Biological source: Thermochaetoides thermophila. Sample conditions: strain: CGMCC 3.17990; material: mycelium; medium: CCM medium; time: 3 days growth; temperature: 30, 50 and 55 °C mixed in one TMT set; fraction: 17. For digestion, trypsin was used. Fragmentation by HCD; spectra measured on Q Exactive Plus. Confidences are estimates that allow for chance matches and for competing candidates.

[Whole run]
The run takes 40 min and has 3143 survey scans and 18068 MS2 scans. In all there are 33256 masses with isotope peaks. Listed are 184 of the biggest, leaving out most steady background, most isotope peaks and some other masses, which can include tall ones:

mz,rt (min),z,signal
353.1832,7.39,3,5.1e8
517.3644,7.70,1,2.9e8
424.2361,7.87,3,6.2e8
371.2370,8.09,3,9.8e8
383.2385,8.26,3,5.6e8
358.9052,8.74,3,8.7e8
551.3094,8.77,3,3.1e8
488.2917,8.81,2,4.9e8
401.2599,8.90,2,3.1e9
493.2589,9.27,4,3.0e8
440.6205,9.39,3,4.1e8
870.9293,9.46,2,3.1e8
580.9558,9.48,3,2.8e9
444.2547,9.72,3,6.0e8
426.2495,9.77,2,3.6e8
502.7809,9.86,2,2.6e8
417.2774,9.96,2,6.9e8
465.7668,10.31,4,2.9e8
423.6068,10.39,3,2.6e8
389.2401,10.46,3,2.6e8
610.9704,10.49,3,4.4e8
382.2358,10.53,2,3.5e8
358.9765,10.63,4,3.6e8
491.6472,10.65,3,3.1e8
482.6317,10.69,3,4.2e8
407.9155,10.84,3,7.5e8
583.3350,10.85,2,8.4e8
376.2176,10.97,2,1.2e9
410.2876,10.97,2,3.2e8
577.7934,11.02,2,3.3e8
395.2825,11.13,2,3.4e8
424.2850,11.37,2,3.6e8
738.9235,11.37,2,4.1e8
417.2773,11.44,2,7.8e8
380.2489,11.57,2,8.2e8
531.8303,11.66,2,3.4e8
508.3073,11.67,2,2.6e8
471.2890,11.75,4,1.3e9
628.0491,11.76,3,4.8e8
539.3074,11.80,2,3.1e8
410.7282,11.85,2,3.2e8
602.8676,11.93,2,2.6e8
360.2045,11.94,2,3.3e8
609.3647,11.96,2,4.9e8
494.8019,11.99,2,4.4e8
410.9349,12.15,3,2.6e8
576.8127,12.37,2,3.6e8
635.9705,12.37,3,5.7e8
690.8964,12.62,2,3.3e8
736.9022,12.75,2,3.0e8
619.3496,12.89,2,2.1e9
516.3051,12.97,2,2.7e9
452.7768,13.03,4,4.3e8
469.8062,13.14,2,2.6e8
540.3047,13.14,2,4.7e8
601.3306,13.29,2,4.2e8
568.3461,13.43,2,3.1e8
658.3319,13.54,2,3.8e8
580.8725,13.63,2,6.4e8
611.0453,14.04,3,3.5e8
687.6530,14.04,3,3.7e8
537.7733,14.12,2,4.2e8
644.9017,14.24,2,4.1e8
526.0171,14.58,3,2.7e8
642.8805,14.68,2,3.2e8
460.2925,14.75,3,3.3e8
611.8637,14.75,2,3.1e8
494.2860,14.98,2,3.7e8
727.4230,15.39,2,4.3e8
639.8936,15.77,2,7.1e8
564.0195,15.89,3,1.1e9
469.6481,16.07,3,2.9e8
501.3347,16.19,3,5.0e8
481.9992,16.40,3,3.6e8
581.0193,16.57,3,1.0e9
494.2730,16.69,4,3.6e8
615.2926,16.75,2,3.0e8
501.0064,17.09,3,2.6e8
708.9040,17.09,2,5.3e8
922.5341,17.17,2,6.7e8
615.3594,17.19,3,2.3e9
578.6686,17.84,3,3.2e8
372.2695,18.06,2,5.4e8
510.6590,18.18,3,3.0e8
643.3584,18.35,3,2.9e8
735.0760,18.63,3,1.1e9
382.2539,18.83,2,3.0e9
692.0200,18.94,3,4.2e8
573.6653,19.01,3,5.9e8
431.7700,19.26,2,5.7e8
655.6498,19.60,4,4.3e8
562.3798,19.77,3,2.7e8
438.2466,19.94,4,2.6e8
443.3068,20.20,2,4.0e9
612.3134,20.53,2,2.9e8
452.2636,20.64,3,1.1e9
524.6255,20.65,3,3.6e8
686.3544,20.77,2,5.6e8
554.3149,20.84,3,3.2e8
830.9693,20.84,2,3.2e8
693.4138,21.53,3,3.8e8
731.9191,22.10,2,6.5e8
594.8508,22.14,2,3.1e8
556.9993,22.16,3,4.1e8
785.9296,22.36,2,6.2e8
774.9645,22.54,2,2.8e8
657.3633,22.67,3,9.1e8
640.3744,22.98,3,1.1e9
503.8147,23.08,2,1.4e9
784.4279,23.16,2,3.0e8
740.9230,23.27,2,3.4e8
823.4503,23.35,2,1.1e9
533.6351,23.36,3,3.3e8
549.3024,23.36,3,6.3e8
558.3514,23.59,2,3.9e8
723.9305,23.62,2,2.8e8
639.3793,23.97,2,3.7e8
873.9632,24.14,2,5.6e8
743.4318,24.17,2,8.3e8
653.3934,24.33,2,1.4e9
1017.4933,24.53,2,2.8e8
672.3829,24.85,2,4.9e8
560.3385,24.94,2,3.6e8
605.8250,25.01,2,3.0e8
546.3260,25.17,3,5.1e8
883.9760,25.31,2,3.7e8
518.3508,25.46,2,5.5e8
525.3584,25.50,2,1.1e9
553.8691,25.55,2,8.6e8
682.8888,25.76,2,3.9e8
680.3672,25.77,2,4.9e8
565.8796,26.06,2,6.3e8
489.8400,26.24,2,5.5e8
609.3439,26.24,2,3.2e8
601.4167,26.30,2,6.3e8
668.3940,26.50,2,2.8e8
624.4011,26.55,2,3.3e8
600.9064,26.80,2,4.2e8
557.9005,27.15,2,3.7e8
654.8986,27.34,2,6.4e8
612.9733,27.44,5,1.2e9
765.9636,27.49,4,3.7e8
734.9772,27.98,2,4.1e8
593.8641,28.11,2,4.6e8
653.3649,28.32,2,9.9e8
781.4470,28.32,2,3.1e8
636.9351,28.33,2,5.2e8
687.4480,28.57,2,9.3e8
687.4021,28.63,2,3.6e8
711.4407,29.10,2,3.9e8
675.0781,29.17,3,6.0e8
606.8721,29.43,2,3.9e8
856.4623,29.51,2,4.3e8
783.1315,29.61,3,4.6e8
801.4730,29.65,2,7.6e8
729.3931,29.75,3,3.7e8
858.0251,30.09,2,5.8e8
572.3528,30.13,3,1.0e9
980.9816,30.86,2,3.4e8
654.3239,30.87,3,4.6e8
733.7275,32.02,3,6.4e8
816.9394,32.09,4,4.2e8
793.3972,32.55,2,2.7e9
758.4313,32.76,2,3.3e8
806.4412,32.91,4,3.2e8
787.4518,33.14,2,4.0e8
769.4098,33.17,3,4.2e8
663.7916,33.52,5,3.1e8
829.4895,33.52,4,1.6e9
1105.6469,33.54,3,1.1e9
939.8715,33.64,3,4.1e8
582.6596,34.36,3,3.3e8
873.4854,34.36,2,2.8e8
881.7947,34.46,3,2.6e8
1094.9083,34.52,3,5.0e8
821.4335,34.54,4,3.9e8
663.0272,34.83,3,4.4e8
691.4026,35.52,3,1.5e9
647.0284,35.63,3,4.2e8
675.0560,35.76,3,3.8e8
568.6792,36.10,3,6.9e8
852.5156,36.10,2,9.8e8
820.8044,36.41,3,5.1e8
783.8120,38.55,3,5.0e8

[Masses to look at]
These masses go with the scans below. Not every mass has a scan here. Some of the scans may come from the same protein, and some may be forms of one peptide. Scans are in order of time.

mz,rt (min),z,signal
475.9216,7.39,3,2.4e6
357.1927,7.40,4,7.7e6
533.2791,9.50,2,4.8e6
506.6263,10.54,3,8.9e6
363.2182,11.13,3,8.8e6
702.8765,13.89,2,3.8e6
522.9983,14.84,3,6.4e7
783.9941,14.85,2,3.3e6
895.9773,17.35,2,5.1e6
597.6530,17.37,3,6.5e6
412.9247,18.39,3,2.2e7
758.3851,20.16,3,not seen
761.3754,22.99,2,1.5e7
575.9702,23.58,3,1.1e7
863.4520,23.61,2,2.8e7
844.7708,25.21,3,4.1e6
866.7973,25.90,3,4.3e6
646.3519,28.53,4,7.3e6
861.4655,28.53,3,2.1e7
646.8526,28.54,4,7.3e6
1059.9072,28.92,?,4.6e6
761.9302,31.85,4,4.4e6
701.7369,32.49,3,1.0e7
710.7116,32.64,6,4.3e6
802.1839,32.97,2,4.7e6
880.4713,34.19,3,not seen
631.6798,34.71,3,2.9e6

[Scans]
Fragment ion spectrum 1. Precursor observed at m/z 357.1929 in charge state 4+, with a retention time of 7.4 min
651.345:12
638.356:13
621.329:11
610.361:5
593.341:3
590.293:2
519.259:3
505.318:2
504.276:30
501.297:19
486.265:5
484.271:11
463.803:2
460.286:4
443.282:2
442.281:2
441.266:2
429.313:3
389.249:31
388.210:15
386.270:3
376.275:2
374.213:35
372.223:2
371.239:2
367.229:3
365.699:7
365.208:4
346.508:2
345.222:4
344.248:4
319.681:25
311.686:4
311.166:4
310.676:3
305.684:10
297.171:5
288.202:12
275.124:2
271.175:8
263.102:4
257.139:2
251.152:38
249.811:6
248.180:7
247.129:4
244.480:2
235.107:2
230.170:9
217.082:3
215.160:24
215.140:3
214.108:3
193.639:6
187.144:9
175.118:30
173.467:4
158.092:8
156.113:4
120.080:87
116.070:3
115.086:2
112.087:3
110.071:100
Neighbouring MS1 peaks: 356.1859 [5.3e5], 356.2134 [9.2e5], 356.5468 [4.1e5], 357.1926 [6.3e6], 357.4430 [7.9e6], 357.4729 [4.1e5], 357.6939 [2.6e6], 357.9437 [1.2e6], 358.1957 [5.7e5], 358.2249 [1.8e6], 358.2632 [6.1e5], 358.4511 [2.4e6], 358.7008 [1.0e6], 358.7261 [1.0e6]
Putative IDs:
- [TMT6plex]-RDHHFDTLR	very high
Source protein: DUF1640 domain-containing protein (CTHT_0072940, G0SHP9, Chaetomium thermophilum)
Peak labels:
- 110.071: imm H
- 112.087: imm R-NH3
- 120.080: imm F
- 158.092: y1-NH3
- 175.118: y1
- 187.144: int TL-CO
- 193.639: b1++
- 215.140: int TL
- 217.082: int DT
- 230.170: whole tag
- 235.107: int FD-CO
- 247.129: int HH-CO
- 251.152: b2++
- 263.102: int FD
- 271.175: y2-NH3
- 275.124: int HH
- 288.202: y2
- 310.676: b3-H2O++
- 311.166: b3-NH3++
- 319.681: b3++
- 346.508: b6+++
- 371.239: y3-H2O
- 372.223: y3-NH3
- 386.270: b1
- 388.210: b4++
- 389.249: y3
- 484.271: b2-NH3
- 486.265: y4-H2O
- 501.297: b2
- 504.276: y4
- 519.259: b6++
- 610.361: a3
- 621.329: b3-NH3
- 638.356: b3
- 651.345: y5

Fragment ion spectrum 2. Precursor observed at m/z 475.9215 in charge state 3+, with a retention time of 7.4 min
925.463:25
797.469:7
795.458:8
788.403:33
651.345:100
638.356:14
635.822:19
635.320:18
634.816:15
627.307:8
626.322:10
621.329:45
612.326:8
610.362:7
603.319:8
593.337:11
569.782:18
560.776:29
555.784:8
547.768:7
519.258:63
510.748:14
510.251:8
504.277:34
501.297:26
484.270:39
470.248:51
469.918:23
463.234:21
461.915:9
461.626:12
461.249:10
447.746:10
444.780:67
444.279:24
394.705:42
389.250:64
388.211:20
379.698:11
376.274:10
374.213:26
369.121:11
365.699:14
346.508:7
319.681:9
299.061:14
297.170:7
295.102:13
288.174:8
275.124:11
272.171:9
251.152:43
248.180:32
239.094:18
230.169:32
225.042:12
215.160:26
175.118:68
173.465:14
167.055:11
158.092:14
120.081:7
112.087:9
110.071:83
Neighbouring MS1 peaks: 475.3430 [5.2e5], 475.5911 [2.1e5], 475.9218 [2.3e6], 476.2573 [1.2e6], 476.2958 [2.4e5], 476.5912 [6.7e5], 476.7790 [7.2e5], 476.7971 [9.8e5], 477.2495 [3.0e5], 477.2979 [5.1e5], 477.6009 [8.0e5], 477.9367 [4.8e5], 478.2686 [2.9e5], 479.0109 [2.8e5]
The same neutral mass as scan 1, at another charge and at about the same time. The peaks in common include scan 1's b3, b3++, b4++, b6++, y1, y3, y4 and y5.
Putative IDs:
- [TMT6plex]-RDHHFDTLR	very high
Source protein: DUF1640 domain-containing protein (CTHT_0072940, G0SHP9, Chaetomium thermophilum)
Peak labels:
- 110.071: imm H
- 112.087: imm R-NH3
- 120.081: imm F
- 158.092: y1-NH3
- 175.118: y1
- 230.169: whole tag
- 251.152: b2++
- 275.124: int HH
- 319.681: b3++
- 379.698: b4-NH3++
- 388.211: b4++
- 389.250: y3
- 394.705: y6++
- 463.234: y7++
- 469.918: prec-H2O+++
- 470.248: prec-NH3+++
- 484.270: b2-NH3
- 501.297: b2
- 504.277: y4
- 510.251: b6-H2O++
- 510.748: b6-NH3++
- 519.258: b6++
- 560.776: b7-H2O++
- 569.782: b7++
- 610.362: a3
- 621.329: b3-NH3
- 626.322: b8++
- 638.356: b3
- 651.345: y5
- 788.403: y6
- 925.463: y7

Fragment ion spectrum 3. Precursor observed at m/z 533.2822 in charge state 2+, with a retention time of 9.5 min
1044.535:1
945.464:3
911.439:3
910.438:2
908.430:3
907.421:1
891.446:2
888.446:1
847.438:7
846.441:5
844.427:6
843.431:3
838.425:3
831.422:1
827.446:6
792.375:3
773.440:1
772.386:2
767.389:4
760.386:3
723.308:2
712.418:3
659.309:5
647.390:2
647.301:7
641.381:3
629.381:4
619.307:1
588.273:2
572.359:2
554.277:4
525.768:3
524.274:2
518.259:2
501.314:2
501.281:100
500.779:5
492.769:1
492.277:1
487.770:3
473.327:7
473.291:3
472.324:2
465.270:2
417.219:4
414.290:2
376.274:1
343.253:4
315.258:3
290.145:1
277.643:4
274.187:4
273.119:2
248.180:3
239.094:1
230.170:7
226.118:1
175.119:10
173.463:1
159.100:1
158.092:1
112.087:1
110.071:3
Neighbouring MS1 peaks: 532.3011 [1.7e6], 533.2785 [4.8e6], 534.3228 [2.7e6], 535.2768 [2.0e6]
Putative IDs:
- [TMT6plex]-LASAGM[Oxidation]DR	very high
Source protein: Ribosome biogenesis protein YTM1 (YTM1, G0SFB5, Chaetomium thermophilum)
Peak labels:
- 112.087: imm R-NH3
- 158.092: y1-NH3
- 175.119: y1
- 230.170: whole tag
- 239.094: y4-NH3++
- 273.119: y2-NH3
- 290.145: y2
- 315.258: a1
- 343.253: b1
- 414.290: b2
- 473.327: a3
- 501.281: prec-CH4SO++
- 524.274: prec-H2O++
- 572.359: b4
- 588.273: y6-CH4SO
- 629.381: b5
- 659.309: y7-CH4SO
- 712.418: b6-CH4SO
- 723.308: y7
- 827.446: b7-CH4SO
- 891.446: b7

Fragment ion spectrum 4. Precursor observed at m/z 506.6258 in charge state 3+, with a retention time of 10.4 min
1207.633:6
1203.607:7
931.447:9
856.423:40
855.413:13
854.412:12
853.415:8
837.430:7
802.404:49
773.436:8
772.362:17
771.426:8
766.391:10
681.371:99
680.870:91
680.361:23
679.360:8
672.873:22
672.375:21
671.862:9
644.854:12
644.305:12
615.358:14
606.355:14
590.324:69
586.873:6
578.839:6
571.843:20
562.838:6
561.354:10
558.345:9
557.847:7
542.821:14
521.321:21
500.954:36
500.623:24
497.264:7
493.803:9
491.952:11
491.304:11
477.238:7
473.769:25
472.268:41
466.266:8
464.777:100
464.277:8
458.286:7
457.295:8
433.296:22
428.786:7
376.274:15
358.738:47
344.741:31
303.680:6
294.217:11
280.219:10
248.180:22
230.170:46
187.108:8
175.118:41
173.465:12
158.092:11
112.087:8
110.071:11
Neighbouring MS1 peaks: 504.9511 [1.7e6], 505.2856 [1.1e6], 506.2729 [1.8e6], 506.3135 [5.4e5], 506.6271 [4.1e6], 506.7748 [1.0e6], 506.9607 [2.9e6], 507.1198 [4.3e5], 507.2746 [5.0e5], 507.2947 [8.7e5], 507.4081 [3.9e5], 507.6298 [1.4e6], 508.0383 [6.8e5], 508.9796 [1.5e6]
Putative IDs:
- [TMT6plex]-K[TMT6plex]EPDLTSNR	very high
Source protein: Phosphatase 2C-like protein (CTHT_0026620, G0S6L3, Chaetomium thermophilum)
Peak labels:
- 112.087: imm R-NH3
- 158.092: y1-NH3
- 175.118: y1
- 230.170: whole tag
- 294.217: b1++
- 358.738: b2++
- 464.777: b4++
- 477.238: y4
- 500.623: prec-H2O+++
- 500.954: prec-NH3+++
- 521.321: b5++
- 562.838: b6-H2O++
- 571.843: b6++
- 590.324: y5
- 606.355: b7-H2O++
- 615.358: b7++
- 672.375: b8++
- 672.873: b8++ iso1
- 802.404: y7
- 931.447: y8

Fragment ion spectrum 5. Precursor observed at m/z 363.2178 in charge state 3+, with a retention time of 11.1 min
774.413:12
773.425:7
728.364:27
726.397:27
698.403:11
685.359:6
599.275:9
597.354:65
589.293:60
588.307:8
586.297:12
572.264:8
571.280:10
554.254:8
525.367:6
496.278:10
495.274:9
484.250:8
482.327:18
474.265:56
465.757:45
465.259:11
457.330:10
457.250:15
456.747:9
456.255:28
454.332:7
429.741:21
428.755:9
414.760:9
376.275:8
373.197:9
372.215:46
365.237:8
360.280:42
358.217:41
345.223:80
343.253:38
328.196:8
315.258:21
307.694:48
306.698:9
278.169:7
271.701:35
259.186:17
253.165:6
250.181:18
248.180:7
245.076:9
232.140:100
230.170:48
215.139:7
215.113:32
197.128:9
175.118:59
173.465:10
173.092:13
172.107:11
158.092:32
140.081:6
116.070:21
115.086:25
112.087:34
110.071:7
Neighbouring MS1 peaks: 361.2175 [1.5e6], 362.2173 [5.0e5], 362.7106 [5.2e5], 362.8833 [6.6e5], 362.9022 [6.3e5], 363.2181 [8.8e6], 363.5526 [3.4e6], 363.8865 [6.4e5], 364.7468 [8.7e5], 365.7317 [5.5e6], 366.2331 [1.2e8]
Putative IDs:
- [TMT6plex]-LRDEIGR	very high
Source protein: DUF1640 domain-containing protein (CTHT_0072940, G0SHP9, Chaetomium thermophilum)
Peak labels:
- 112.087: imm R-NH3
- 158.092: y1-NH3
- 175.118: y1
- 215.113: y2-NH3
- 230.170: whole tag
- 232.140: y2
- 245.076: int DE
- 250.181: b2++
- 307.694: b3++
- 315.258: a1
- 328.196: y3-NH3
- 343.253: b1
- 345.223: y3
- 372.215: b4++
- 373.197: y6++
- 428.755: b5++
- 456.255: y4-H2O
- 474.265: y4
- 482.327: b2-NH3
- 571.280: y5-H2O
- 572.264: y5-NH3
- 589.293: y5
- 597.354: b3-NH3
- 726.397: b4-NH3
- 728.364: y6-NH3

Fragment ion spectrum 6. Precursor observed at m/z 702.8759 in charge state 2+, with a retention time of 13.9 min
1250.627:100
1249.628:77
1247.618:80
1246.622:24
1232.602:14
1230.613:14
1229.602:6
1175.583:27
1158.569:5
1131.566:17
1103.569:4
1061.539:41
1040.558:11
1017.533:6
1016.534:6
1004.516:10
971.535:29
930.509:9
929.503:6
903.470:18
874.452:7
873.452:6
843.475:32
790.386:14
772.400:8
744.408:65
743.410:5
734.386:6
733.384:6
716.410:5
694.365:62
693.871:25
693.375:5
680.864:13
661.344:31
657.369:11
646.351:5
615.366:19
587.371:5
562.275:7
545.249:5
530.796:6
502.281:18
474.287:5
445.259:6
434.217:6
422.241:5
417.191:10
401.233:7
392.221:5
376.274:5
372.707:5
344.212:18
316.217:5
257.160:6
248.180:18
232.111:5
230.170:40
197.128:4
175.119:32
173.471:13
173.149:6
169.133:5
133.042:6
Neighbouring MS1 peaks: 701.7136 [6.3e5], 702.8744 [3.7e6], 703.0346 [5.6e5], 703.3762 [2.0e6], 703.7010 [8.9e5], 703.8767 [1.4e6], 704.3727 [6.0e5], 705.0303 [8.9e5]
Putative IDs:
- [TMT6plex]-NGTIEVQC[Carbamidomethyl]VR	very high
Source protein: Pantetheine-phosphate adenylyltransferase-like protein (CTHT_0047770, G0SAU0, Chaetomium thermophilum)
Peak labels:
- 133.042: imm C(cam)
- 175.119: y1
- 230.170: whole tag
- 257.160: y2-NH3
- 316.217: a1
- 344.212: b1
- 401.233: b2
- 417.191: y3-NH3
- 434.217: y3
- 474.287: a3
- 502.281: b3
- 545.249: y4-NH3
- 562.275: y4
- 587.371: a4
- 615.366: b4
- 661.344: y5
- 693.871: prec-H2O++
- 694.365: prec-NH3++
- 716.410: a5
- 744.408: b5
- 790.386: y6
- 843.475: b6
- 903.470: y7
- 971.535: b7
- 1004.516: y8
- 1061.539: y9
- 1103.569: a8
- 1131.566: b8

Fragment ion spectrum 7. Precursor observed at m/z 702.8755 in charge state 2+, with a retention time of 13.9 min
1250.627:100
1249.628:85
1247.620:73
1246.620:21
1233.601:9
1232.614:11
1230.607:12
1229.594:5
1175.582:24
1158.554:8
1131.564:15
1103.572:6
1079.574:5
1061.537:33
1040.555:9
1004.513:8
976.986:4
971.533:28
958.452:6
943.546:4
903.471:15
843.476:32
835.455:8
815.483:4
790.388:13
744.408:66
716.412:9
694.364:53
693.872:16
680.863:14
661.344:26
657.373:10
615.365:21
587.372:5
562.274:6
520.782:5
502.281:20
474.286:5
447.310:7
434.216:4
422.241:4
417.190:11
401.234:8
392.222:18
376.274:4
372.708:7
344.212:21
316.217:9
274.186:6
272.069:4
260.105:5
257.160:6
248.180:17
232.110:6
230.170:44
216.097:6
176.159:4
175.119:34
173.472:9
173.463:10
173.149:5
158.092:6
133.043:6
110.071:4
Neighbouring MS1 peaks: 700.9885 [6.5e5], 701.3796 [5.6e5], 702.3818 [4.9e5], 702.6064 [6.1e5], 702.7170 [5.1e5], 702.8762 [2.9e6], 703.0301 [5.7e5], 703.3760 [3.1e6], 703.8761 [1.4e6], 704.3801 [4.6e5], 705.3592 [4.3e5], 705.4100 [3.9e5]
The same precursor as scan 6 and at about the same time. Recurring here: that scan's y1, y3, y4, y5, y6, y7, y8 and y9.
Putative IDs:
- [TMT6plex]-NGTIEVQC[Carbamidomethyl]VR	very high
Source protein: Pantetheine-phosphate adenylyltransferase-like protein (CTHT_0047770, G0SAU0, Chaetomium thermophilum)
Peak labels:
- 133.043: imm C(cam)
- 158.092: y1-NH3
- 175.119: y1
- 230.170: whole tag
- 232.110: int C[Carbamidomethyl]V-CO
- 257.160: y2-NH3
- 260.105: int C[Carbamidomethyl]V
- 274.186: y2
- 316.217: a1
- 344.212: b1
- 401.234: b2
- 417.190: y3-NH3
- 434.216: y3
- 474.286: a3
- 502.281: b3
- 562.274: y4
- 587.372: a4
- 615.365: b4
- 661.344: y5
- 693.872: prec-H2O++
- 694.364: prec-NH3++
- 716.412: a5
- 744.408: b5
- 790.388: y6
- 815.483: a6
- 843.476: b6
- 903.471: y7
- 971.533: b7
- 1004.513: y8
- 1061.537: y9
- 1103.572: a8
- 1131.564: b8

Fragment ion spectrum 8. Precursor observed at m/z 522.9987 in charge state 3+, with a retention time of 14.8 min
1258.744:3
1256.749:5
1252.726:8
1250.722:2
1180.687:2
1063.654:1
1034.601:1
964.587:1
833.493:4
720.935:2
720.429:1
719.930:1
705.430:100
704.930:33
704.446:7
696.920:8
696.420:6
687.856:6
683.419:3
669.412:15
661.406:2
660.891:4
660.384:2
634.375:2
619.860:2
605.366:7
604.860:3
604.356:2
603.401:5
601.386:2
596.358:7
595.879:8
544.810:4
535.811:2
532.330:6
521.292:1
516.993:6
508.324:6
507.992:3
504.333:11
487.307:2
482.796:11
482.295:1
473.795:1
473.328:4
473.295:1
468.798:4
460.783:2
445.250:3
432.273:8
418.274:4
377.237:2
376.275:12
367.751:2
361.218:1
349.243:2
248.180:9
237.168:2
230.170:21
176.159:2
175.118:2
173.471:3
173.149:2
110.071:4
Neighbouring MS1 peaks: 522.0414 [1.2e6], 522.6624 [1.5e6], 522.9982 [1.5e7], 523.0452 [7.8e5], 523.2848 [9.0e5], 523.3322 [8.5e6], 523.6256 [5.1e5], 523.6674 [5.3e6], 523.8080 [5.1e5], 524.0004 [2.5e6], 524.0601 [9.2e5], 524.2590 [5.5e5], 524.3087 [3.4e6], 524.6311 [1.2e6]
Putative IDs:
- [TMT6plex]-FK[TMT6plex]ETVQK[TMT6plex]	very high
Source protein: Aconitate hydratase, mitochondrial (CTHT_0062780, G0SE79, Chaetomium thermophilum)
Peak labels:
- 230.170: whole tag
- 349.243: a1
- 367.751: b2++
- 376.275: y1
- 377.237: b1
- 432.273: b3++
- 473.795: b4-H2O++
- 482.796: b4++
- 487.307: y2-NH3
- 504.333: y2
- 516.993: prec-H2O+++
- 532.330: b5++
- 595.879: y6++
- 596.358: b6++
- 603.401: y3
- 704.446: y4
- 833.493: y5
- 964.587: b4
- 1063.654: b5

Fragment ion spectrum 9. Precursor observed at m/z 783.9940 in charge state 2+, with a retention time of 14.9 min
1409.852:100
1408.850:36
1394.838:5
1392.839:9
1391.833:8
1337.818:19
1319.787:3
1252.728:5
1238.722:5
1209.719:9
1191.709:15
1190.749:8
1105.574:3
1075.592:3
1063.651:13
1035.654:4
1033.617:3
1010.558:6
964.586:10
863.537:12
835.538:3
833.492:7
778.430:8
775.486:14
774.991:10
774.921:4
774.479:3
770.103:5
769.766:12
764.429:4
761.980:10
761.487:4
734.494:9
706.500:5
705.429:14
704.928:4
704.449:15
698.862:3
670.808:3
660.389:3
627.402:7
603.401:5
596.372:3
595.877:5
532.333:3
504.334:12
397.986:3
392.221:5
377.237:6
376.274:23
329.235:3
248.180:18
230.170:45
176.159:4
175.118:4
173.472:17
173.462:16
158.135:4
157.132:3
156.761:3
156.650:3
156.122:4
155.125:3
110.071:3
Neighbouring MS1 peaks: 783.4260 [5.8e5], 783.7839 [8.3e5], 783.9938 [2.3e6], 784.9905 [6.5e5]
The same neutral mass as scan 8, in a different charge state and at about the same time. The peaks in common include that scan's b5, b5++, y1, y2, y3, y4, y5 and y6++.
Putative IDs:
- [TMT6plex]-FK[TMT6plex]ETVQK[TMT6plex]	very high
Source protein: Aconitate hydratase, mitochondrial (CTHT_0062780, G0SE79, Chaetomium thermophilum)
Peak labels:
- 230.170: whole tag
- 376.274: y1
- 377.237: b1
- 504.334: y2
- 532.333: b5++
- 595.877: y6++
- 603.401: y3
- 704.449: y4
- 706.500: a2
- 734.494: b2
- 774.991: prec-H2O++
- 775.486: prec-NH3++
- 833.492: y5
- 835.538: a3
- 863.537: b3
- 964.586: b4
- 1035.654: a5
- 1063.651: b5
- 1190.749: y6
- 1191.709: b6

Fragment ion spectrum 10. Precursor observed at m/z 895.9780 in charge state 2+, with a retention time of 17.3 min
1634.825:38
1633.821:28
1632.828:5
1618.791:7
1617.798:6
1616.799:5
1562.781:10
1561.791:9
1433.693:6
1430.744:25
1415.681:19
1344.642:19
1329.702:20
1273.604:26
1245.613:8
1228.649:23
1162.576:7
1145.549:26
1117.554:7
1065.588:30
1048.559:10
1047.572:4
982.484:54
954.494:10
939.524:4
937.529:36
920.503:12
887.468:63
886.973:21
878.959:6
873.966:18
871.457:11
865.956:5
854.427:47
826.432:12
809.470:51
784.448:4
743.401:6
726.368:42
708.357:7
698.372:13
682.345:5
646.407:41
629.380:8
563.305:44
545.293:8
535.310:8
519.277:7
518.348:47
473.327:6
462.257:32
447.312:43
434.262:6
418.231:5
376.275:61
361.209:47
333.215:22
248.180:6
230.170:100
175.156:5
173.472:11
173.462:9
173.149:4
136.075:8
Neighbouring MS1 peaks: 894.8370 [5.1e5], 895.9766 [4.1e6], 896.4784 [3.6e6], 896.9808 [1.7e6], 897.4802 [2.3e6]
Putative IDs:
- [TMT6plex]-MTTYQQYQAAK[TMT6plex]	very high
Source protein: Putative 40S ribosomal protein (CTHT_0018890, G0S2Y0, Chaetomium thermophilum)
Peak labels:
- 136.075: imm Y
- 230.170: whole tag
- 333.215: a1
- 361.209: b1
- 376.275: y1
- 434.262: a2
- 447.312: y2
- 462.257: b2
- 518.348: y3
- 535.310: a3
- 545.293: b3-H2O
- 563.305: b3
- 629.380: y4-NH3
- 646.407: y4
- 698.372: a4
- 708.357: b4-H2O
- 726.368: b4
- 809.470: y5
- 826.432: a5
- 854.427: b5
- 886.973: prec-H2O++
- 887.468: prec-NH3++
- 920.503: y6-NH3
- 937.529: y6
- 954.494: a6
- 982.484: b6
- 1048.559: y7-NH3
- 1065.588: y7
- 1117.554: a7
- 1145.549: b7
- 1228.649: y8
- 1245.613: a8
- 1273.604: b8
- 1329.702: y9
- 1344.642: b9
- 1415.681: b10
- 1430.744: y10

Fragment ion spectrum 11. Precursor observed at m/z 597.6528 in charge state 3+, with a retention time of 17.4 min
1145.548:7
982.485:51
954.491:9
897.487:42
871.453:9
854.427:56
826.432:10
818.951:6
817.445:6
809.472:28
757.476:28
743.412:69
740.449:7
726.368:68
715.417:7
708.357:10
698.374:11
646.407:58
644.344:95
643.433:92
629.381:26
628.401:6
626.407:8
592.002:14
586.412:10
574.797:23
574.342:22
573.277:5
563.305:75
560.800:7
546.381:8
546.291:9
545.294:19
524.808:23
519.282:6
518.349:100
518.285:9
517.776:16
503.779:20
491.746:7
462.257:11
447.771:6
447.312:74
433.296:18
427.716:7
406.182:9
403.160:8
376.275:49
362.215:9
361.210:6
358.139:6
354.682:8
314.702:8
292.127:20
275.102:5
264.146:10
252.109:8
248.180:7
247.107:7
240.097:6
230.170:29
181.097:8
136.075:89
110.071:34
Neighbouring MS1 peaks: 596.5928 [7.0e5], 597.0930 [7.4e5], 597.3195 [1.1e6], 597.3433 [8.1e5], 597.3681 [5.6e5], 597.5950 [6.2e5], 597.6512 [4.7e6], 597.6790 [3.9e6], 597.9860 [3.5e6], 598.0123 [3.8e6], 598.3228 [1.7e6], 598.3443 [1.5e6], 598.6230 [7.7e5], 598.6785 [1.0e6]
Same neutral mass as scan 10, in a different charge state and at about the same time. Shared peaks include scan 10's b5, b6, b7, y1, y2, y3, y4 and y5.
Putative IDs:
- [TMT6plex]-MTTYQQYQAAK[TMT6plex]	very high
Source protein: Putative 40S ribosomal protein (CTHT_0018890, G0S2Y0, Chaetomium thermophilum)
Peak labels:
- 136.075: imm Y
- 230.170: whole tag
- 292.127: int YQ
- 361.210: b1
- 376.275: y1
- 447.312: y2
- 462.257: b2
- 518.349: y3
- 545.294: b3-H2O
- 563.305: b3
- 628.401: y4-H2O
- 629.381: y4-NH3
- 646.407: y4
- 698.374: a4
- 708.357: b4-H2O
- 726.368: b4
- 809.472: y5
- 826.432: a5
- 854.427: b5
- 954.491: a6
- 982.485: b6
- 1145.548: b7

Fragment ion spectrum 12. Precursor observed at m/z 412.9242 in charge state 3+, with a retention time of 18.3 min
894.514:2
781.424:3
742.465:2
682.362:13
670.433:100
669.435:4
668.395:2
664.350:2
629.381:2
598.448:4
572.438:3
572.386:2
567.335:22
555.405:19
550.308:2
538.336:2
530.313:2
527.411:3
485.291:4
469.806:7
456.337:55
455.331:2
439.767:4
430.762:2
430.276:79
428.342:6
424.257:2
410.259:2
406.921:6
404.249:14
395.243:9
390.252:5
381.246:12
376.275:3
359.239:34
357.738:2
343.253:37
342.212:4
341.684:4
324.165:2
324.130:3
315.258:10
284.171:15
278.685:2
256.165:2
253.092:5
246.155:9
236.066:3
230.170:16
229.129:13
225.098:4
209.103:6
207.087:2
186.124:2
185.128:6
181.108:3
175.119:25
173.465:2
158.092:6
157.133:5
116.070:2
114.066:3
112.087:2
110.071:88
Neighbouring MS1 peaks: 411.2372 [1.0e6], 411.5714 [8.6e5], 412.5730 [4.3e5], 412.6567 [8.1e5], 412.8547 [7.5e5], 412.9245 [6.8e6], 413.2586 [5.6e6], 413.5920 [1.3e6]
Putative IDs:
- [TMT6plex]-LLVDHALAR	very high
Source protein: Phosphatase 2C-like protein (CTHT_0026620, G0S6L3, Chaetomium thermophilum)
Peak labels:
- 110.071: imm H
- 112.087: imm R-NH3
- 157.133: int AL-CO
- 158.092: y1-NH3
- 175.119: y1
- 181.108: int HA-CO
- 185.128: int AL
- 209.103: int HA
- 225.098: int DH-CO
- 229.129: y2-NH3
- 230.170: whole tag
- 246.155: y2
- 253.092: int DH
- 256.165: int ALA
- 284.171: y5++
- 315.258: a1
- 324.130: int DHA
- 341.684: y6++
- 342.212: y3-NH3
- 343.253: b1
- 359.239: y3
- 395.243: b5-H2O++
- 404.249: b5++
- 406.921: prec-H2O+++
- 428.342: a2
- 430.276: y4
- 430.762: b6-H2O++
- 439.767: b6++
- 456.337: b2
- 527.411: a3
- 550.308: y5-NH3
- 555.405: b3
- 567.335: y5
- 664.350: y6-H2O
- 670.433: b4
- 682.362: y6
- 781.424: y7
- 894.514: y8

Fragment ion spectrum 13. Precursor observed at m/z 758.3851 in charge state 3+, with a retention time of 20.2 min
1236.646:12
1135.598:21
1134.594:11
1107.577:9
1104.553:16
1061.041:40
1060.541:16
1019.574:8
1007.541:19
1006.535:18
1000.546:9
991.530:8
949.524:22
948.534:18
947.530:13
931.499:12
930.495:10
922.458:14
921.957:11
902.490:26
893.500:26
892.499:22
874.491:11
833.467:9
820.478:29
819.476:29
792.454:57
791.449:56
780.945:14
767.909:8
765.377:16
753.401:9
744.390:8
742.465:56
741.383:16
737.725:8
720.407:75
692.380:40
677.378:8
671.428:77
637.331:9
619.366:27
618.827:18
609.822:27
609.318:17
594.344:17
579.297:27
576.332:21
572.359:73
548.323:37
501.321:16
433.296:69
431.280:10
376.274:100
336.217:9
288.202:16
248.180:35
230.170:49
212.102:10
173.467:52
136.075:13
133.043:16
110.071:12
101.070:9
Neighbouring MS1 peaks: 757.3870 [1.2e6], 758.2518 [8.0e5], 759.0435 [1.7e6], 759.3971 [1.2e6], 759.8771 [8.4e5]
Putative IDs:
- [TMT6plex]-SLAAVAC[Carbamidomethyl]SDGTNGVM[Oxidation]W[Dioxidation]K[TMT6plex]	high
Source protein: Uncharacterized protein (CTHT_0068470, G0SH28, Chaetomium thermophilum)
Peak labels:
- 133.043: imm C(cam)
- 230.170: whole tag
- 376.274: y1
- 501.321: b3
- 572.359: b4
- 576.332: y2-H2O
- 594.344: y2
- 671.428: b5
- 677.378: y3-CH4SO
- 741.383: y3
- 742.465: b6
- 833.467: y5-CH4SO
- 902.490: b7
- 1104.553: b9

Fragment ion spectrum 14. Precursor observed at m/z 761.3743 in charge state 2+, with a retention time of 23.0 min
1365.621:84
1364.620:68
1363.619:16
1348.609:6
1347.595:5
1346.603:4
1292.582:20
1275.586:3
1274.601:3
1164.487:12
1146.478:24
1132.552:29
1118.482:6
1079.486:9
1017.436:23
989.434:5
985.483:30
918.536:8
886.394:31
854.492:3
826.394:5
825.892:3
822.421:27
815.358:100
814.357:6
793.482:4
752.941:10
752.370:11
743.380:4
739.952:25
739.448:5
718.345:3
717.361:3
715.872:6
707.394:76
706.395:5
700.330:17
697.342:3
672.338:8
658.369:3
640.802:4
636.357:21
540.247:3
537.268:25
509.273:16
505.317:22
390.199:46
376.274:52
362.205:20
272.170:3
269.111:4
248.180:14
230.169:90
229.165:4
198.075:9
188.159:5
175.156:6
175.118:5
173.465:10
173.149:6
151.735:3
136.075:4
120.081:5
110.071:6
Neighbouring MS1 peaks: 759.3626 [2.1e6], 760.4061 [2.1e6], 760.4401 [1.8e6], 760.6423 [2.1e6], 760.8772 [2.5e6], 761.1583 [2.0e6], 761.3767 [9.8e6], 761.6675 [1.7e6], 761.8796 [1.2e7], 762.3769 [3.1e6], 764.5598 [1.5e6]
Putative IDs:
- [TMT6plex]-C[Carbamidomethyl]FYDAMEK[TMT6plex]	very high
Source protein: Putative 40S ribosomal protein (CTHT_0018890, G0S2Y0, Chaetomium thermophilum)
Peak labels:
- 120.081: imm F
- 136.075: imm Y
- 230.169: whole tag
- 362.205: a1
- 376.274: y1
- 390.199: b1
- 505.317: y2
- 509.273: a2
- 537.268: b2
- 636.357: y3
- 672.338: a3
- 700.330: b3
- 707.394: y4
- 752.370: prec-H2O++
- 815.358: b4
- 822.421: y5
- 886.394: b5
- 985.483: y6
- 989.434: a6
- 1017.436: b6
- 1118.482: a7
- 1132.552: y7
- 1146.478: b7

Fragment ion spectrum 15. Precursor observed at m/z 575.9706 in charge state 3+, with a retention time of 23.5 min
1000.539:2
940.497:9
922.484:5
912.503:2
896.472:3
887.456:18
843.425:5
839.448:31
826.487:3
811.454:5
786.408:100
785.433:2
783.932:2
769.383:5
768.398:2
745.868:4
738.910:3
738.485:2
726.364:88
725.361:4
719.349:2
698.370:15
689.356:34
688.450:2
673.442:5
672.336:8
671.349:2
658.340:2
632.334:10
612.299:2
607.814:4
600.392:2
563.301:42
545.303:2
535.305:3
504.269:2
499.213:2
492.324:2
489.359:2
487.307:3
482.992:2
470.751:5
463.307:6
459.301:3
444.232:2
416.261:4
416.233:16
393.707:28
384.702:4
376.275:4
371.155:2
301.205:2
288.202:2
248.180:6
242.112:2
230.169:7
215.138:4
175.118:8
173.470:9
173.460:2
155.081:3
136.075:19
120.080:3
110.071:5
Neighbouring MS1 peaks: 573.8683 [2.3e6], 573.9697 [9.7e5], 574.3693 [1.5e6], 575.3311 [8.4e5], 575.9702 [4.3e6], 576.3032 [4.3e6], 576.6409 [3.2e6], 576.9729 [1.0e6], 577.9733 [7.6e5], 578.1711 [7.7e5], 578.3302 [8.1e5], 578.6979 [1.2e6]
Putative IDs:
- [TMT6plex]-ADFYITPGSEQIR	very high
Source protein: Aconitate hydratase, mitochondrial (CTHT_0062780, G0SE79, Chaetomium thermophilum)
Peak labels:
- 120.080: imm F
- 136.075: imm Y
- 155.081: int PG
- 175.118: y1
- 215.138: int IT
- 230.169: whole tag
- 242.112: int PGS
- 288.202: y2
- 301.205: b1
- 371.155: int PGSE
- 384.702: y7-H2O++
- 393.707: y7++
- 416.233: b2
- 416.261: y3
- 444.232: y8++
- 499.213: int PGSEQ
- 535.305: a3
- 545.303: y4
- 563.301: b3
- 612.299: int PGSEQI
- 632.334: y5
- 671.349: y6-H2O
- 672.336: y6-NH3
- 689.356: y6
- 698.370: a4
- 726.364: b4
- 768.398: y7-H2O
- 769.383: y7-NH3
- 786.408: y7
- 811.454: a5
- 839.448: b5
- 887.456: y8
- 912.503: a6
- 922.484: b6-H2O
- 940.497: b6
- 1000.539: y9

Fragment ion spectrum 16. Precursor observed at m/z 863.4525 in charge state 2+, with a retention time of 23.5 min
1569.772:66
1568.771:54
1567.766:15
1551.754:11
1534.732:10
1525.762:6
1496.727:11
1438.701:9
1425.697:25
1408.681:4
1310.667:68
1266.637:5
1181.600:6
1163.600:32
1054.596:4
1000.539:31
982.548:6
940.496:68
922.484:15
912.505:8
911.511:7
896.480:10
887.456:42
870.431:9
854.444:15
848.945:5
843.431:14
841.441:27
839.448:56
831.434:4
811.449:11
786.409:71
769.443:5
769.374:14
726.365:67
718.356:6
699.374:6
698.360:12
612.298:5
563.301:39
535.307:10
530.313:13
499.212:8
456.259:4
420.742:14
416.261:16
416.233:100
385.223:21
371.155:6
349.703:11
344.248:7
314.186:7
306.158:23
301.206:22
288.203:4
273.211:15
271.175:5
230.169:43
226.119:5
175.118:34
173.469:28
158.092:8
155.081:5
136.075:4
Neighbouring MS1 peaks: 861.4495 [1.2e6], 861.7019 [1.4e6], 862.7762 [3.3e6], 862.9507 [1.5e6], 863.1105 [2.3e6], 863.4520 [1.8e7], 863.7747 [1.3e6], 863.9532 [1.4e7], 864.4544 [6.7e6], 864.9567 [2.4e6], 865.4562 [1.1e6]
Same neutral mass as scan 15, in a different charge state and at about the same time. Shared peaks include scan 15's b5, b6, y1, y2, y3, y7, y8 and y9.
Putative IDs:
- [TMT6plex]-ADFYITPGSEQIR	very high
Source protein: Aconitate hydratase, mitochondrial (CTHT_0062780, G0SE79, Chaetomium thermophilum)
Peak labels:
- 136.075: imm Y
- 155.081: int PG
- 158.092: y1-NH3
- 175.118: y1
- 230.169: whole tag
- 271.175: y2-NH3
- 273.211: a1
- 288.203: y2
- 301.206: b1
- 371.155: int PGSE
- 416.233: b2
- 416.261: y3
- 499.212: int PGSEQ
- 535.307: a3
- 563.301: b3
- 612.298: int PGSEQI
- 726.365: b4
- 769.374: y7-NH3
- 786.409: y7
- 811.449: a5
- 839.448: b5
- 854.444: prec-H2O++
- 870.431: y8-NH3
- 887.456: y8
- 912.505: a6
- 922.484: b6-H2O
- 940.496: b6
- 1000.539: y9
- 1163.600: y10
- 1181.600: b9
- 1408.681: y12-NH3
- 1425.697: y12
- 1438.701: b11

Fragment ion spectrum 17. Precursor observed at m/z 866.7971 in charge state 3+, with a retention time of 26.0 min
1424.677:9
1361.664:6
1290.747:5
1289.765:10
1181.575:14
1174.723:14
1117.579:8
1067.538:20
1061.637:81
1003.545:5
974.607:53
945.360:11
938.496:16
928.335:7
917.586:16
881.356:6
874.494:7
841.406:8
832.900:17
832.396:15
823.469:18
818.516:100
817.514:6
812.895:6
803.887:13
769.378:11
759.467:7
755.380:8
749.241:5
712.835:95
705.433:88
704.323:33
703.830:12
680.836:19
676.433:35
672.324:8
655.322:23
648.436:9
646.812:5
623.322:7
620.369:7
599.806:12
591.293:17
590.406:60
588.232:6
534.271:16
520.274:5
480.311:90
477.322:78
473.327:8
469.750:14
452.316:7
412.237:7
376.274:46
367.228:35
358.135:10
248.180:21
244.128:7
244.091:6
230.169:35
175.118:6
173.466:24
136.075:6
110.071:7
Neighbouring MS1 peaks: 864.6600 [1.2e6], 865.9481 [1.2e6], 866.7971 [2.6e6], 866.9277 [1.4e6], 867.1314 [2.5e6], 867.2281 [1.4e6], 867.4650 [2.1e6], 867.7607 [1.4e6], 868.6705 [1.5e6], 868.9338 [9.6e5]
Putative IDs:
- [TMT6plex]-HLPVM[Oxidation]DENQDISGVLDITK[TMT6plex]	very high
Source protein: Putative 40S ribosomal protein (CTHT_0018890, G0S2Y0, Chaetomium thermophilum)
Peak labels:
- 110.071: imm H
- 230.169: whole tag
- 244.091: int EN
- 244.128: int SGV
- 358.135: int NQD
- 367.228: b1
- 376.274: y1
- 412.237: b5++
- 452.316: a2
- 469.750: b6++
- 477.322: y2
- 480.311: b2
- 534.271: b7++
- 588.232: int PVM[Oxidation]DE
- 590.406: y3
- 591.293: b8++
- 646.812: b9-NH3++
- 648.436: a4
- 655.322: b9++
- 676.433: b4
- 703.830: b10-H2O++
- 704.323: b10-NH3++
- 705.433: y4
- 712.835: b10++
- 759.467: b5-CH4SO
- 769.378: b11++
- 803.887: b12-H2O++
- 812.895: b12++
- 818.516: y5
- 823.469: b5
- 832.396: b13-H2O++
- 832.900: b13-H2O++ iso1
- 841.406: b13++
- 874.494: b6-CH4SO
- 917.586: y6
- 938.496: b6
- 974.607: y7
- 1003.545: b7-CH4SO
- 1061.637: y8
- 1067.538: b7
- 1117.579: b8-CH4SO
- 1174.723: y9
- 1181.575: b8

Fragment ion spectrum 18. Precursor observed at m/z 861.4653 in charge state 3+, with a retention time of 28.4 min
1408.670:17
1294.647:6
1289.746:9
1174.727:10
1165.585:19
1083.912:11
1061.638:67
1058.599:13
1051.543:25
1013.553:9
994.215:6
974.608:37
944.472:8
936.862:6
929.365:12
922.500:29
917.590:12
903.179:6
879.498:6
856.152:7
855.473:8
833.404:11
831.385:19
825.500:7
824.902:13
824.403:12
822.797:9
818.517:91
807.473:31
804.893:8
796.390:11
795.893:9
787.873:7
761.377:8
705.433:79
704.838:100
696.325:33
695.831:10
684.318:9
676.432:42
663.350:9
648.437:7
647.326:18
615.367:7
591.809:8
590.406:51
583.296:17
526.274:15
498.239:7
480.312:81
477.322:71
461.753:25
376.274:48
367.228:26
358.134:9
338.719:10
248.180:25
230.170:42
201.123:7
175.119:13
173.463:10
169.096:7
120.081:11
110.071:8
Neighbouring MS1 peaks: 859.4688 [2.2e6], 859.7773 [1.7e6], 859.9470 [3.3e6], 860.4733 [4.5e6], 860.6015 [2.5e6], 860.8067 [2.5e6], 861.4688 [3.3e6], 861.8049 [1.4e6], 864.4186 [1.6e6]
Compared with scan 17, the neutral mass is about 16.00 Da lighter. The peaks in common include that scan's y2, y3, y4, y5, y6, y7, y8 and y9. Shifted by that mass, divided by the ion's charge: that scan's b5 to 807.473, b6 to 922.500, b6++ to 461.753, b7 to 1051.543, b7++ to 526.274.
Putative IDs:
- [TMT6plex]-HLPVMDENQDISGVLDITK[TMT6plex]	very high
Source protein: Putative 40S ribosomal protein (CTHT_0018890, G0S2Y0, Chaetomium thermophilum)
Peak labels:
- 110.071: imm H
- 201.123: int IS
- 230.170: whole tag
- 338.719: b4++
- 358.134: int NQD
- 367.228: b1
- 376.274: y1
- 461.753: b6++
- 477.322: y2
- 480.312: b2
- 526.274: b7++
- 583.296: b8++
- 590.406: y3
- 647.326: b9++
- 648.437: a4
- 676.432: b4
- 695.831: b10-H2O++
- 696.325: b10-NH3++
- 704.838: b10++
- 705.433: y4
- 761.377: b11++
- 795.893: b12-H2O++
- 796.390: b12-NH3++
- 804.893: b12++
- 807.473: b5
- 818.517: y5
- 824.403: b13-H2O++
- 824.902: b13-H2O++ iso1
- 833.404: b13++
- 917.590: y6
- 922.500: b6
- 974.608: y7
- 1051.543: b7
- 1061.638: y8
- 1165.585: b8
- 1174.727: y9
- 1289.746: y10
- 1408.670: b10

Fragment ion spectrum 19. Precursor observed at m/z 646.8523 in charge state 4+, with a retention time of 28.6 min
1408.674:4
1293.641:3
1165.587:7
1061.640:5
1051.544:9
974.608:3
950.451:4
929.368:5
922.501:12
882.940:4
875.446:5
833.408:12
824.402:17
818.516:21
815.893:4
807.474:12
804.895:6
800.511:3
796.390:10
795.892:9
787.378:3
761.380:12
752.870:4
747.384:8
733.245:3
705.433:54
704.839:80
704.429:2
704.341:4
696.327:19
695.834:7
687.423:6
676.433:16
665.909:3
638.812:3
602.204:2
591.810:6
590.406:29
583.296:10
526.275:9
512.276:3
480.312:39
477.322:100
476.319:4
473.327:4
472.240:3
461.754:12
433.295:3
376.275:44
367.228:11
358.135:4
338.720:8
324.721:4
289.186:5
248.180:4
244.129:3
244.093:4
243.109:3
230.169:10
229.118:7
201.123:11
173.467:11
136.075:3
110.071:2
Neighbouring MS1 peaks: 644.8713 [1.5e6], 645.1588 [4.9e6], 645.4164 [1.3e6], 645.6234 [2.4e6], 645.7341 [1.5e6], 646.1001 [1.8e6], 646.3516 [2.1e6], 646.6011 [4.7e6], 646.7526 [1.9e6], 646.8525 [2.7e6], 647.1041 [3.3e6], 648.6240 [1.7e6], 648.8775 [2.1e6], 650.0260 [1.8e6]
Putative IDs:
- [TMT6plex]-HLPVMDENQDISGVLDITK[TMT6plex] via the M+2 peak	very high
Source protein: Putative 40S ribosomal protein (CTHT_0018890, G0S2Y0, Chaetomium thermophilum)
Peak labels:
- 110.071: imm H
- 201.123: int IS
- 229.118: int DI
- 230.169: whole tag
- 243.109: int NQ
- 244.093: int EN
- 244.129: int SGV
- 289.186: b3++
- 338.720: b4++
- 358.135: int NQD
- 367.228: b1
- 376.275: y1
- 461.754: b6++
- 477.322: y2
- 480.312: b2
- 526.275: b7++
- 583.296: b8++
- 590.406: y3
- 638.812: b9-NH3++
- 676.433: b4
- 687.423: y4-H2O
- 695.834: b10-H2O++
- 696.327: b10-NH3++
- 704.839: b10++
- 705.433: y4
- 752.870: b11-NH3++
- 761.380: b11++
- 795.892: b12-H2O++
- 796.390: b12-NH3++
- 800.511: y5-H2O
- 804.895: b12++
- 807.474: b5
- 818.516: y5
- 824.402: b13-H2O++
- 833.408: b13++
- 882.940: b14++
- 922.501: b6
- 974.608: y7
- 1051.544: b7
- 1061.640: y8
- 1165.587: b8
- 1293.641: b9
- 1408.674: b10

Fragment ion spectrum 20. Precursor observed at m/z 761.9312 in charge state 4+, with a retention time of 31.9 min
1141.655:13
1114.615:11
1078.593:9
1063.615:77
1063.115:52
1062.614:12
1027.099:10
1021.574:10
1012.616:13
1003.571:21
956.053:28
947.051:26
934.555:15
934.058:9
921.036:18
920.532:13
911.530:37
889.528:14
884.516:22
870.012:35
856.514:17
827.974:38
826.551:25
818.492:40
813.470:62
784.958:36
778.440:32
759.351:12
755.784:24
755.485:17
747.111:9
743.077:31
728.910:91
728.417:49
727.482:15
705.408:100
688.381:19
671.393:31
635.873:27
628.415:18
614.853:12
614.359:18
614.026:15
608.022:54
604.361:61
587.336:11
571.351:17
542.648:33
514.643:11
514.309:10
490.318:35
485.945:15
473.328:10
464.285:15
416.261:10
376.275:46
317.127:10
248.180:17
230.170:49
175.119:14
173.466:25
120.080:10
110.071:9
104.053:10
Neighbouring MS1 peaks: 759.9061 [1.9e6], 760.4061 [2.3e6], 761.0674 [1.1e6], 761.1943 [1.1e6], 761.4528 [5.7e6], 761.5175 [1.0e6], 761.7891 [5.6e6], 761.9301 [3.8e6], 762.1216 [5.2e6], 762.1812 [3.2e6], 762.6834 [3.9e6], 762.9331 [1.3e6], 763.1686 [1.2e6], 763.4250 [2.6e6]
Putative IDs:
- [TMT6plex]-ILAIDHAAHGLNIGLTAMNALTNNK[TMT6plex]	very high
Source protein: Uncharacterized protein (CTHT_0068470, G0SH28, Chaetomium thermophilum)
Peak labels:
- 104.053: imm M
- 110.071: imm H
- 230.170: whole tag
- 317.127: int AMN
- 376.275: y1
- 485.945: b12+++
- 490.318: y2
- 542.648: b14+++
- 587.336: y3-NH3
- 604.361: y3
- 614.026: b16+++
- 614.359: b16+++ iso1
- 614.853: b10++
- 671.393: b11++
- 688.381: y4-NH3
- 705.408: y4
- 728.417: b12++
- 743.077: b20+++
- 755.485: b5
- 784.958: b13++
- 813.470: b14++
- 818.492: y5
- 870.012: b15++
- 889.528: y6
- 911.530: b16-H2O++
- 920.532: b16++
- 921.036: b16++ iso1
- 947.051: b17-H2O++
- 956.053: b17++
- 1003.571: y7
- 1021.574: b18++
- 1078.593: b19++

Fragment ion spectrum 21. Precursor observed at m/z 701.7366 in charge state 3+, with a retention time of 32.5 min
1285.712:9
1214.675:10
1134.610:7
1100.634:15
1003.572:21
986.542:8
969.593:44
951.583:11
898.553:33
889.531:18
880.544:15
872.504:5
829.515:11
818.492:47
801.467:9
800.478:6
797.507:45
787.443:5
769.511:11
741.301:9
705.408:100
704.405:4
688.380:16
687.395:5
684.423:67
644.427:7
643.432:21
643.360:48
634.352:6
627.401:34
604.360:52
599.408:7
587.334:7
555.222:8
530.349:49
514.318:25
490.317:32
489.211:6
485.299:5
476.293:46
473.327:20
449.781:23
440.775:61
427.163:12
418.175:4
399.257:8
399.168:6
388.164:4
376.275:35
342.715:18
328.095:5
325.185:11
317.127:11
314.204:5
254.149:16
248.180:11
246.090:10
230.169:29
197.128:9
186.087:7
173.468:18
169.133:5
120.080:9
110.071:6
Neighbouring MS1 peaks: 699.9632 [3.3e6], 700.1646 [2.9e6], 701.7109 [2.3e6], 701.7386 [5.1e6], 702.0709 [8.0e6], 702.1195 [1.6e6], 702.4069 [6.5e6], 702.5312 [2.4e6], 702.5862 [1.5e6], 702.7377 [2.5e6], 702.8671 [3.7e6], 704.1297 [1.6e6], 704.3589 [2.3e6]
Compared with scan 20, the neutral mass is about 941.51 Da lighter. Shared peaks include scan 20's y1, y2, y3, y4, y5, y6 and y7.
Putative IDs:
- [TMT6plex]-GLNIGLTAMNALTNNK[TMT6plex]	very high
Source protein: Uncharacterized protein (CTHT_0068470, G0SH28, Chaetomium thermophilum)
Peak labels:
- 186.087: int NA
- 230.169: whole tag
- 246.090: int MN
- 317.127: int AMN
- 376.275: y1
- 388.164: int AMNA
- 418.175: int TAMN
- 490.317: y2
- 514.318: b3
- 587.334: y3-NH3
- 599.408: a4
- 604.360: y3
- 627.401: b4
- 684.423: b5
- 687.395: y4-H2O
- 688.380: y4-NH3
- 705.408: y4
- 769.511: a6
- 797.507: b6
- 800.478: y5-H2O
- 801.467: y5-NH3
- 818.492: y5
- 872.504: y6-NH3
- 880.544: b7-H2O
- 889.531: y6
- 898.553: b7
- 951.583: b8-H2O
- 969.593: b8
- 986.542: y7-NH3
- 1003.572: y7
- 1100.634: b9
- 1134.610: y8
- 1214.675: b10
- 1285.712: b11

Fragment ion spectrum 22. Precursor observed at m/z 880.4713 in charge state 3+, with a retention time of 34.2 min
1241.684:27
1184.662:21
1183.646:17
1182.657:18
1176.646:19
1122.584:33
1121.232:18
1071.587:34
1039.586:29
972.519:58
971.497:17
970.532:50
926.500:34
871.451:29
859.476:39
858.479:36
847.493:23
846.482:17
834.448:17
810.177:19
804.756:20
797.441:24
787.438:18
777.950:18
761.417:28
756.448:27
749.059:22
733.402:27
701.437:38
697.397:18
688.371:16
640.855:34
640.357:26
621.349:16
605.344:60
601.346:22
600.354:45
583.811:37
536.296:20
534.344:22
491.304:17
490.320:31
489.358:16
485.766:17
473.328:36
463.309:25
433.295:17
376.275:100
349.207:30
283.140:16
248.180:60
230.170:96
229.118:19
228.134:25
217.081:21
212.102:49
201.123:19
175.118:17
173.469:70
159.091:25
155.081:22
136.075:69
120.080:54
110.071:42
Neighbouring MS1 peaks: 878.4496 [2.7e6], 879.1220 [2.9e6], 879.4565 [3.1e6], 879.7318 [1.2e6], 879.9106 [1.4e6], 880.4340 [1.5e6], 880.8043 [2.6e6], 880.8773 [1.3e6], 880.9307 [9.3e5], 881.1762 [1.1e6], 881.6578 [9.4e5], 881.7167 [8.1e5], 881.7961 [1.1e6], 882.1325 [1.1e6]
Putative IDs:
- [TMT6plex]-IGAGDIVDTIGLYEM[Oxidation]LQN[Deamidated]GGK[TMT6plex]	high
Source protein: Aconitate hydratase, mitochondrial (CTHT_0062780, G0SE79, Chaetomium thermophilum)
Peak labels:
- 136.075: imm Y
- 230.170: whole tag
- 376.275: y1
- 433.295: y2
- 490.320: y3
- 605.344: y4
- 733.402: y5
- 756.448: b6
- 846.482: y6
- 970.532: b8
- 1071.587: b9
- 1122.584: y8
- 1184.662: b10
- 1241.684: b11

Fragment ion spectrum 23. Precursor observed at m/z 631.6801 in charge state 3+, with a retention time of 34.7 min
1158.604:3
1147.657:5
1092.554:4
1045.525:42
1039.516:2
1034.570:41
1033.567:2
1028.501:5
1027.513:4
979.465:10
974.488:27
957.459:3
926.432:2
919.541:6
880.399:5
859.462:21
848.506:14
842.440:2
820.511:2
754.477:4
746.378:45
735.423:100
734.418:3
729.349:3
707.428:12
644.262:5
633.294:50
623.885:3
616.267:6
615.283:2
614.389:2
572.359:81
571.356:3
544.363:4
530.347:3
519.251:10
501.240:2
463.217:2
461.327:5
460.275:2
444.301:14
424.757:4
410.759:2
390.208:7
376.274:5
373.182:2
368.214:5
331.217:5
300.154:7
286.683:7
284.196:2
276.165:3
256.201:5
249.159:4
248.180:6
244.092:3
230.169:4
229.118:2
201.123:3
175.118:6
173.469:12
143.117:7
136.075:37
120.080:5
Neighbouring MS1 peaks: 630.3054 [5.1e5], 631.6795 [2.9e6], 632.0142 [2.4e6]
Putative IDs:
- [TMT6plex]-TLQYIADLLNENTR	very high
Source protein: Putative cell differentiation protein (CTHT_0041220, G0SA71, Chaetomium thermophilum)
Peak labels:
- 136.075: imm Y
- 175.118: y1
- 201.123: int DL-CO
- 229.118: int DL
- 230.169: whole tag
- 244.092: int NE
- 276.165: y2
- 300.154: int IAD
- 331.217: b1
- 373.182: y3-NH3
- 390.208: y3
- 444.301: b2
- 463.217: int YIAD
- 501.240: y4-H2O
- 519.251: y4
- 544.363: a3
- 572.359: b3
- 615.283: y5-H2O
- 616.267: y5-NH3
- 633.294: y5
- 707.428: a4
- 729.349: y6-NH3
- 735.423: b4
- 746.378: y6
- 820.511: a5
- 842.440: y7-NH3
- 848.506: b5
- 859.462: y7
- 919.541: b6
- 957.459: y8-NH3
- 974.488: y8
- 1027.513: y9-H2O
- 1028.501: y9-NH3
- 1034.570: b7
- 1045.525: y9
- 1147.657: b8
- 1158.604: y10

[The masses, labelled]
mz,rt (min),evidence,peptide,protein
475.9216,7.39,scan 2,[TMT6plex]-RDHHFDTLR,DUF1640 domain-containing protein (G0SHP9)
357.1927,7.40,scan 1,[TMT6plex]-RDHHFDTLR,DUF1640 domain-containing protein (G0SHP9)
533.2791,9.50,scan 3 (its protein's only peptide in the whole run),[TMT6plex]-LASAGM[Oxidation]DR,YTM1 (rests on one peptide)
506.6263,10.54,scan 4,[TMT6plex]-K[TMT6plex]EPDLTSNR,Phosphatase 2C-like protein (G0S6L3)
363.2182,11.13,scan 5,[TMT6plex]-LRDEIGR,DUF1640 domain-containing protein (G0SHP9)
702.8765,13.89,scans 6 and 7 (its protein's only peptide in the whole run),[TMT6plex]-NGTIEVQC[Carbamidomethyl]VR,Pantetheine-phosphate adenylyltransferase-like protein (G0SAU0) (rests on one peptide)
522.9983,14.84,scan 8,[TMT6plex]-FK[TMT6plex]ETVQK[TMT6plex],"Aconitate hydratase, mitochondrial (G0SE79)"
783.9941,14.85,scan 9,[TMT6plex]-FK[TMT6plex]ETVQK[TMT6plex],"Aconitate hydratase, mitochondrial (G0SE79)"
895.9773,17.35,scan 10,[TMT6plex]-MTTYQQYQAAK[TMT6plex],Putative 40S ribosomal protein (G0S2Y0)
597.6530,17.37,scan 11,[TMT6plex]-MTTYQQYQAAK[TMT6plex],Putative 40S ribosomal protein (G0S2Y0)
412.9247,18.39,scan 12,[TMT6plex]-LLVDHALAR,Phosphatase 2C-like protein (G0S6L3)
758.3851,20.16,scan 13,[TMT6plex]-SLAAVAC[Carbamidomethyl]SDGTNGVM[Oxidation]W[Dioxidation]K[TMT6plex],Uncharacterized protein (G0SH28)
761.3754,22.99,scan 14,[TMT6plex]-C[Carbamidomethyl]FYDAMEK[TMT6plex],Putative 40S ribosomal protein (G0S2Y0)
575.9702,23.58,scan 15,[TMT6plex]-ADFYITPGSEQIR,"Aconitate hydratase, mitochondrial (G0SE79)"
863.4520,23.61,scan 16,[TMT6plex]-ADFYITPGSEQIR,"Aconitate hydratase, mitochondrial (G0SE79)"
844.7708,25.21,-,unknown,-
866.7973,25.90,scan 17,[TMT6plex]-HLPVM[Oxidation]DENQDISGVLDITK[TMT6plex],Putative 40S ribosomal protein (G0S2Y0)
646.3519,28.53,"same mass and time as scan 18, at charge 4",[TMT6plex]-HLPVMDENQDISGVLDITK[TMT6plex],Putative 40S ribosomal protein (G0S2Y0)
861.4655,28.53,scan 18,[TMT6plex]-HLPVMDENQDISGVLDITK[TMT6plex],Putative 40S ribosomal protein (G0S2Y0)
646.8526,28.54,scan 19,[TMT6plex]-HLPVMDENQDISGVLDITK[TMT6plex] via the M+2 peak,Putative 40S ribosomal protein (G0S2Y0)
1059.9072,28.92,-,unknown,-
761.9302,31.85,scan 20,[TMT6plex]-ILAIDHAAHGLNIGLTAMNALTNNK[TMT6plex],Uncharacterized protein (G0SH28)
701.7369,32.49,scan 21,[TMT6plex]-GLNIGLTAMNALTNNK[TMT6plex],Uncharacterized protein (G0SH28)
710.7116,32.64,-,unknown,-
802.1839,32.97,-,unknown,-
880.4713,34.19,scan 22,[TMT6plex]-IGAGDIVDTIGLYEM[Oxidation]LQN[Deamidated]GGK[TMT6plex],"Aconitate hydratase, mitochondrial (G0SE79)"
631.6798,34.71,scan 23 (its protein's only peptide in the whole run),[TMT6plex]-TLQYIADLLNENTR,Putative cell differentiation protein (G0SA71) (rests on one peptide)

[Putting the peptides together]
- Scans 1, 2 and 5: 2 peptides of DUF1640 domain-containing protein (CTHT_0072940, G0SHP9, Chaetomium thermophilum). These scans cover residues 56-64 and 154-160 of its 235 residues.
- Scans 4 and 12: 2 peptides of Phosphatase 2C-like protein (CTHT_0026620, G0S6L3, Chaetomium thermophilum). These scans cover residues 423-431 and 533-541 of its 573 residues.
- Scans 8, 9, 15, 16 and 22: 3 peptides of Aconitate hydratase, mitochondrial (CTHT_0062780, G0SE79, Chaetomium thermophilum). These scans cover residues 386-392, 434-446 and 744-764 of its 812 residues.
- Scans 10, 11, 14, 17, 18 and 19: 3 peptides of Putative 40S ribosomal protein (CTHT_0018890, G0S2Y0, Chaetomium thermophilum). These scans cover residues 180-206 and 770-780 of its 1118 residues.
- Scans 13, 20 and 21: 3 peptides of Uncharacterized protein (CTHT_0068470, G0SH28, Chaetomium thermophilum). These scans cover residues 33-49 and 93-117 of its 138 residues.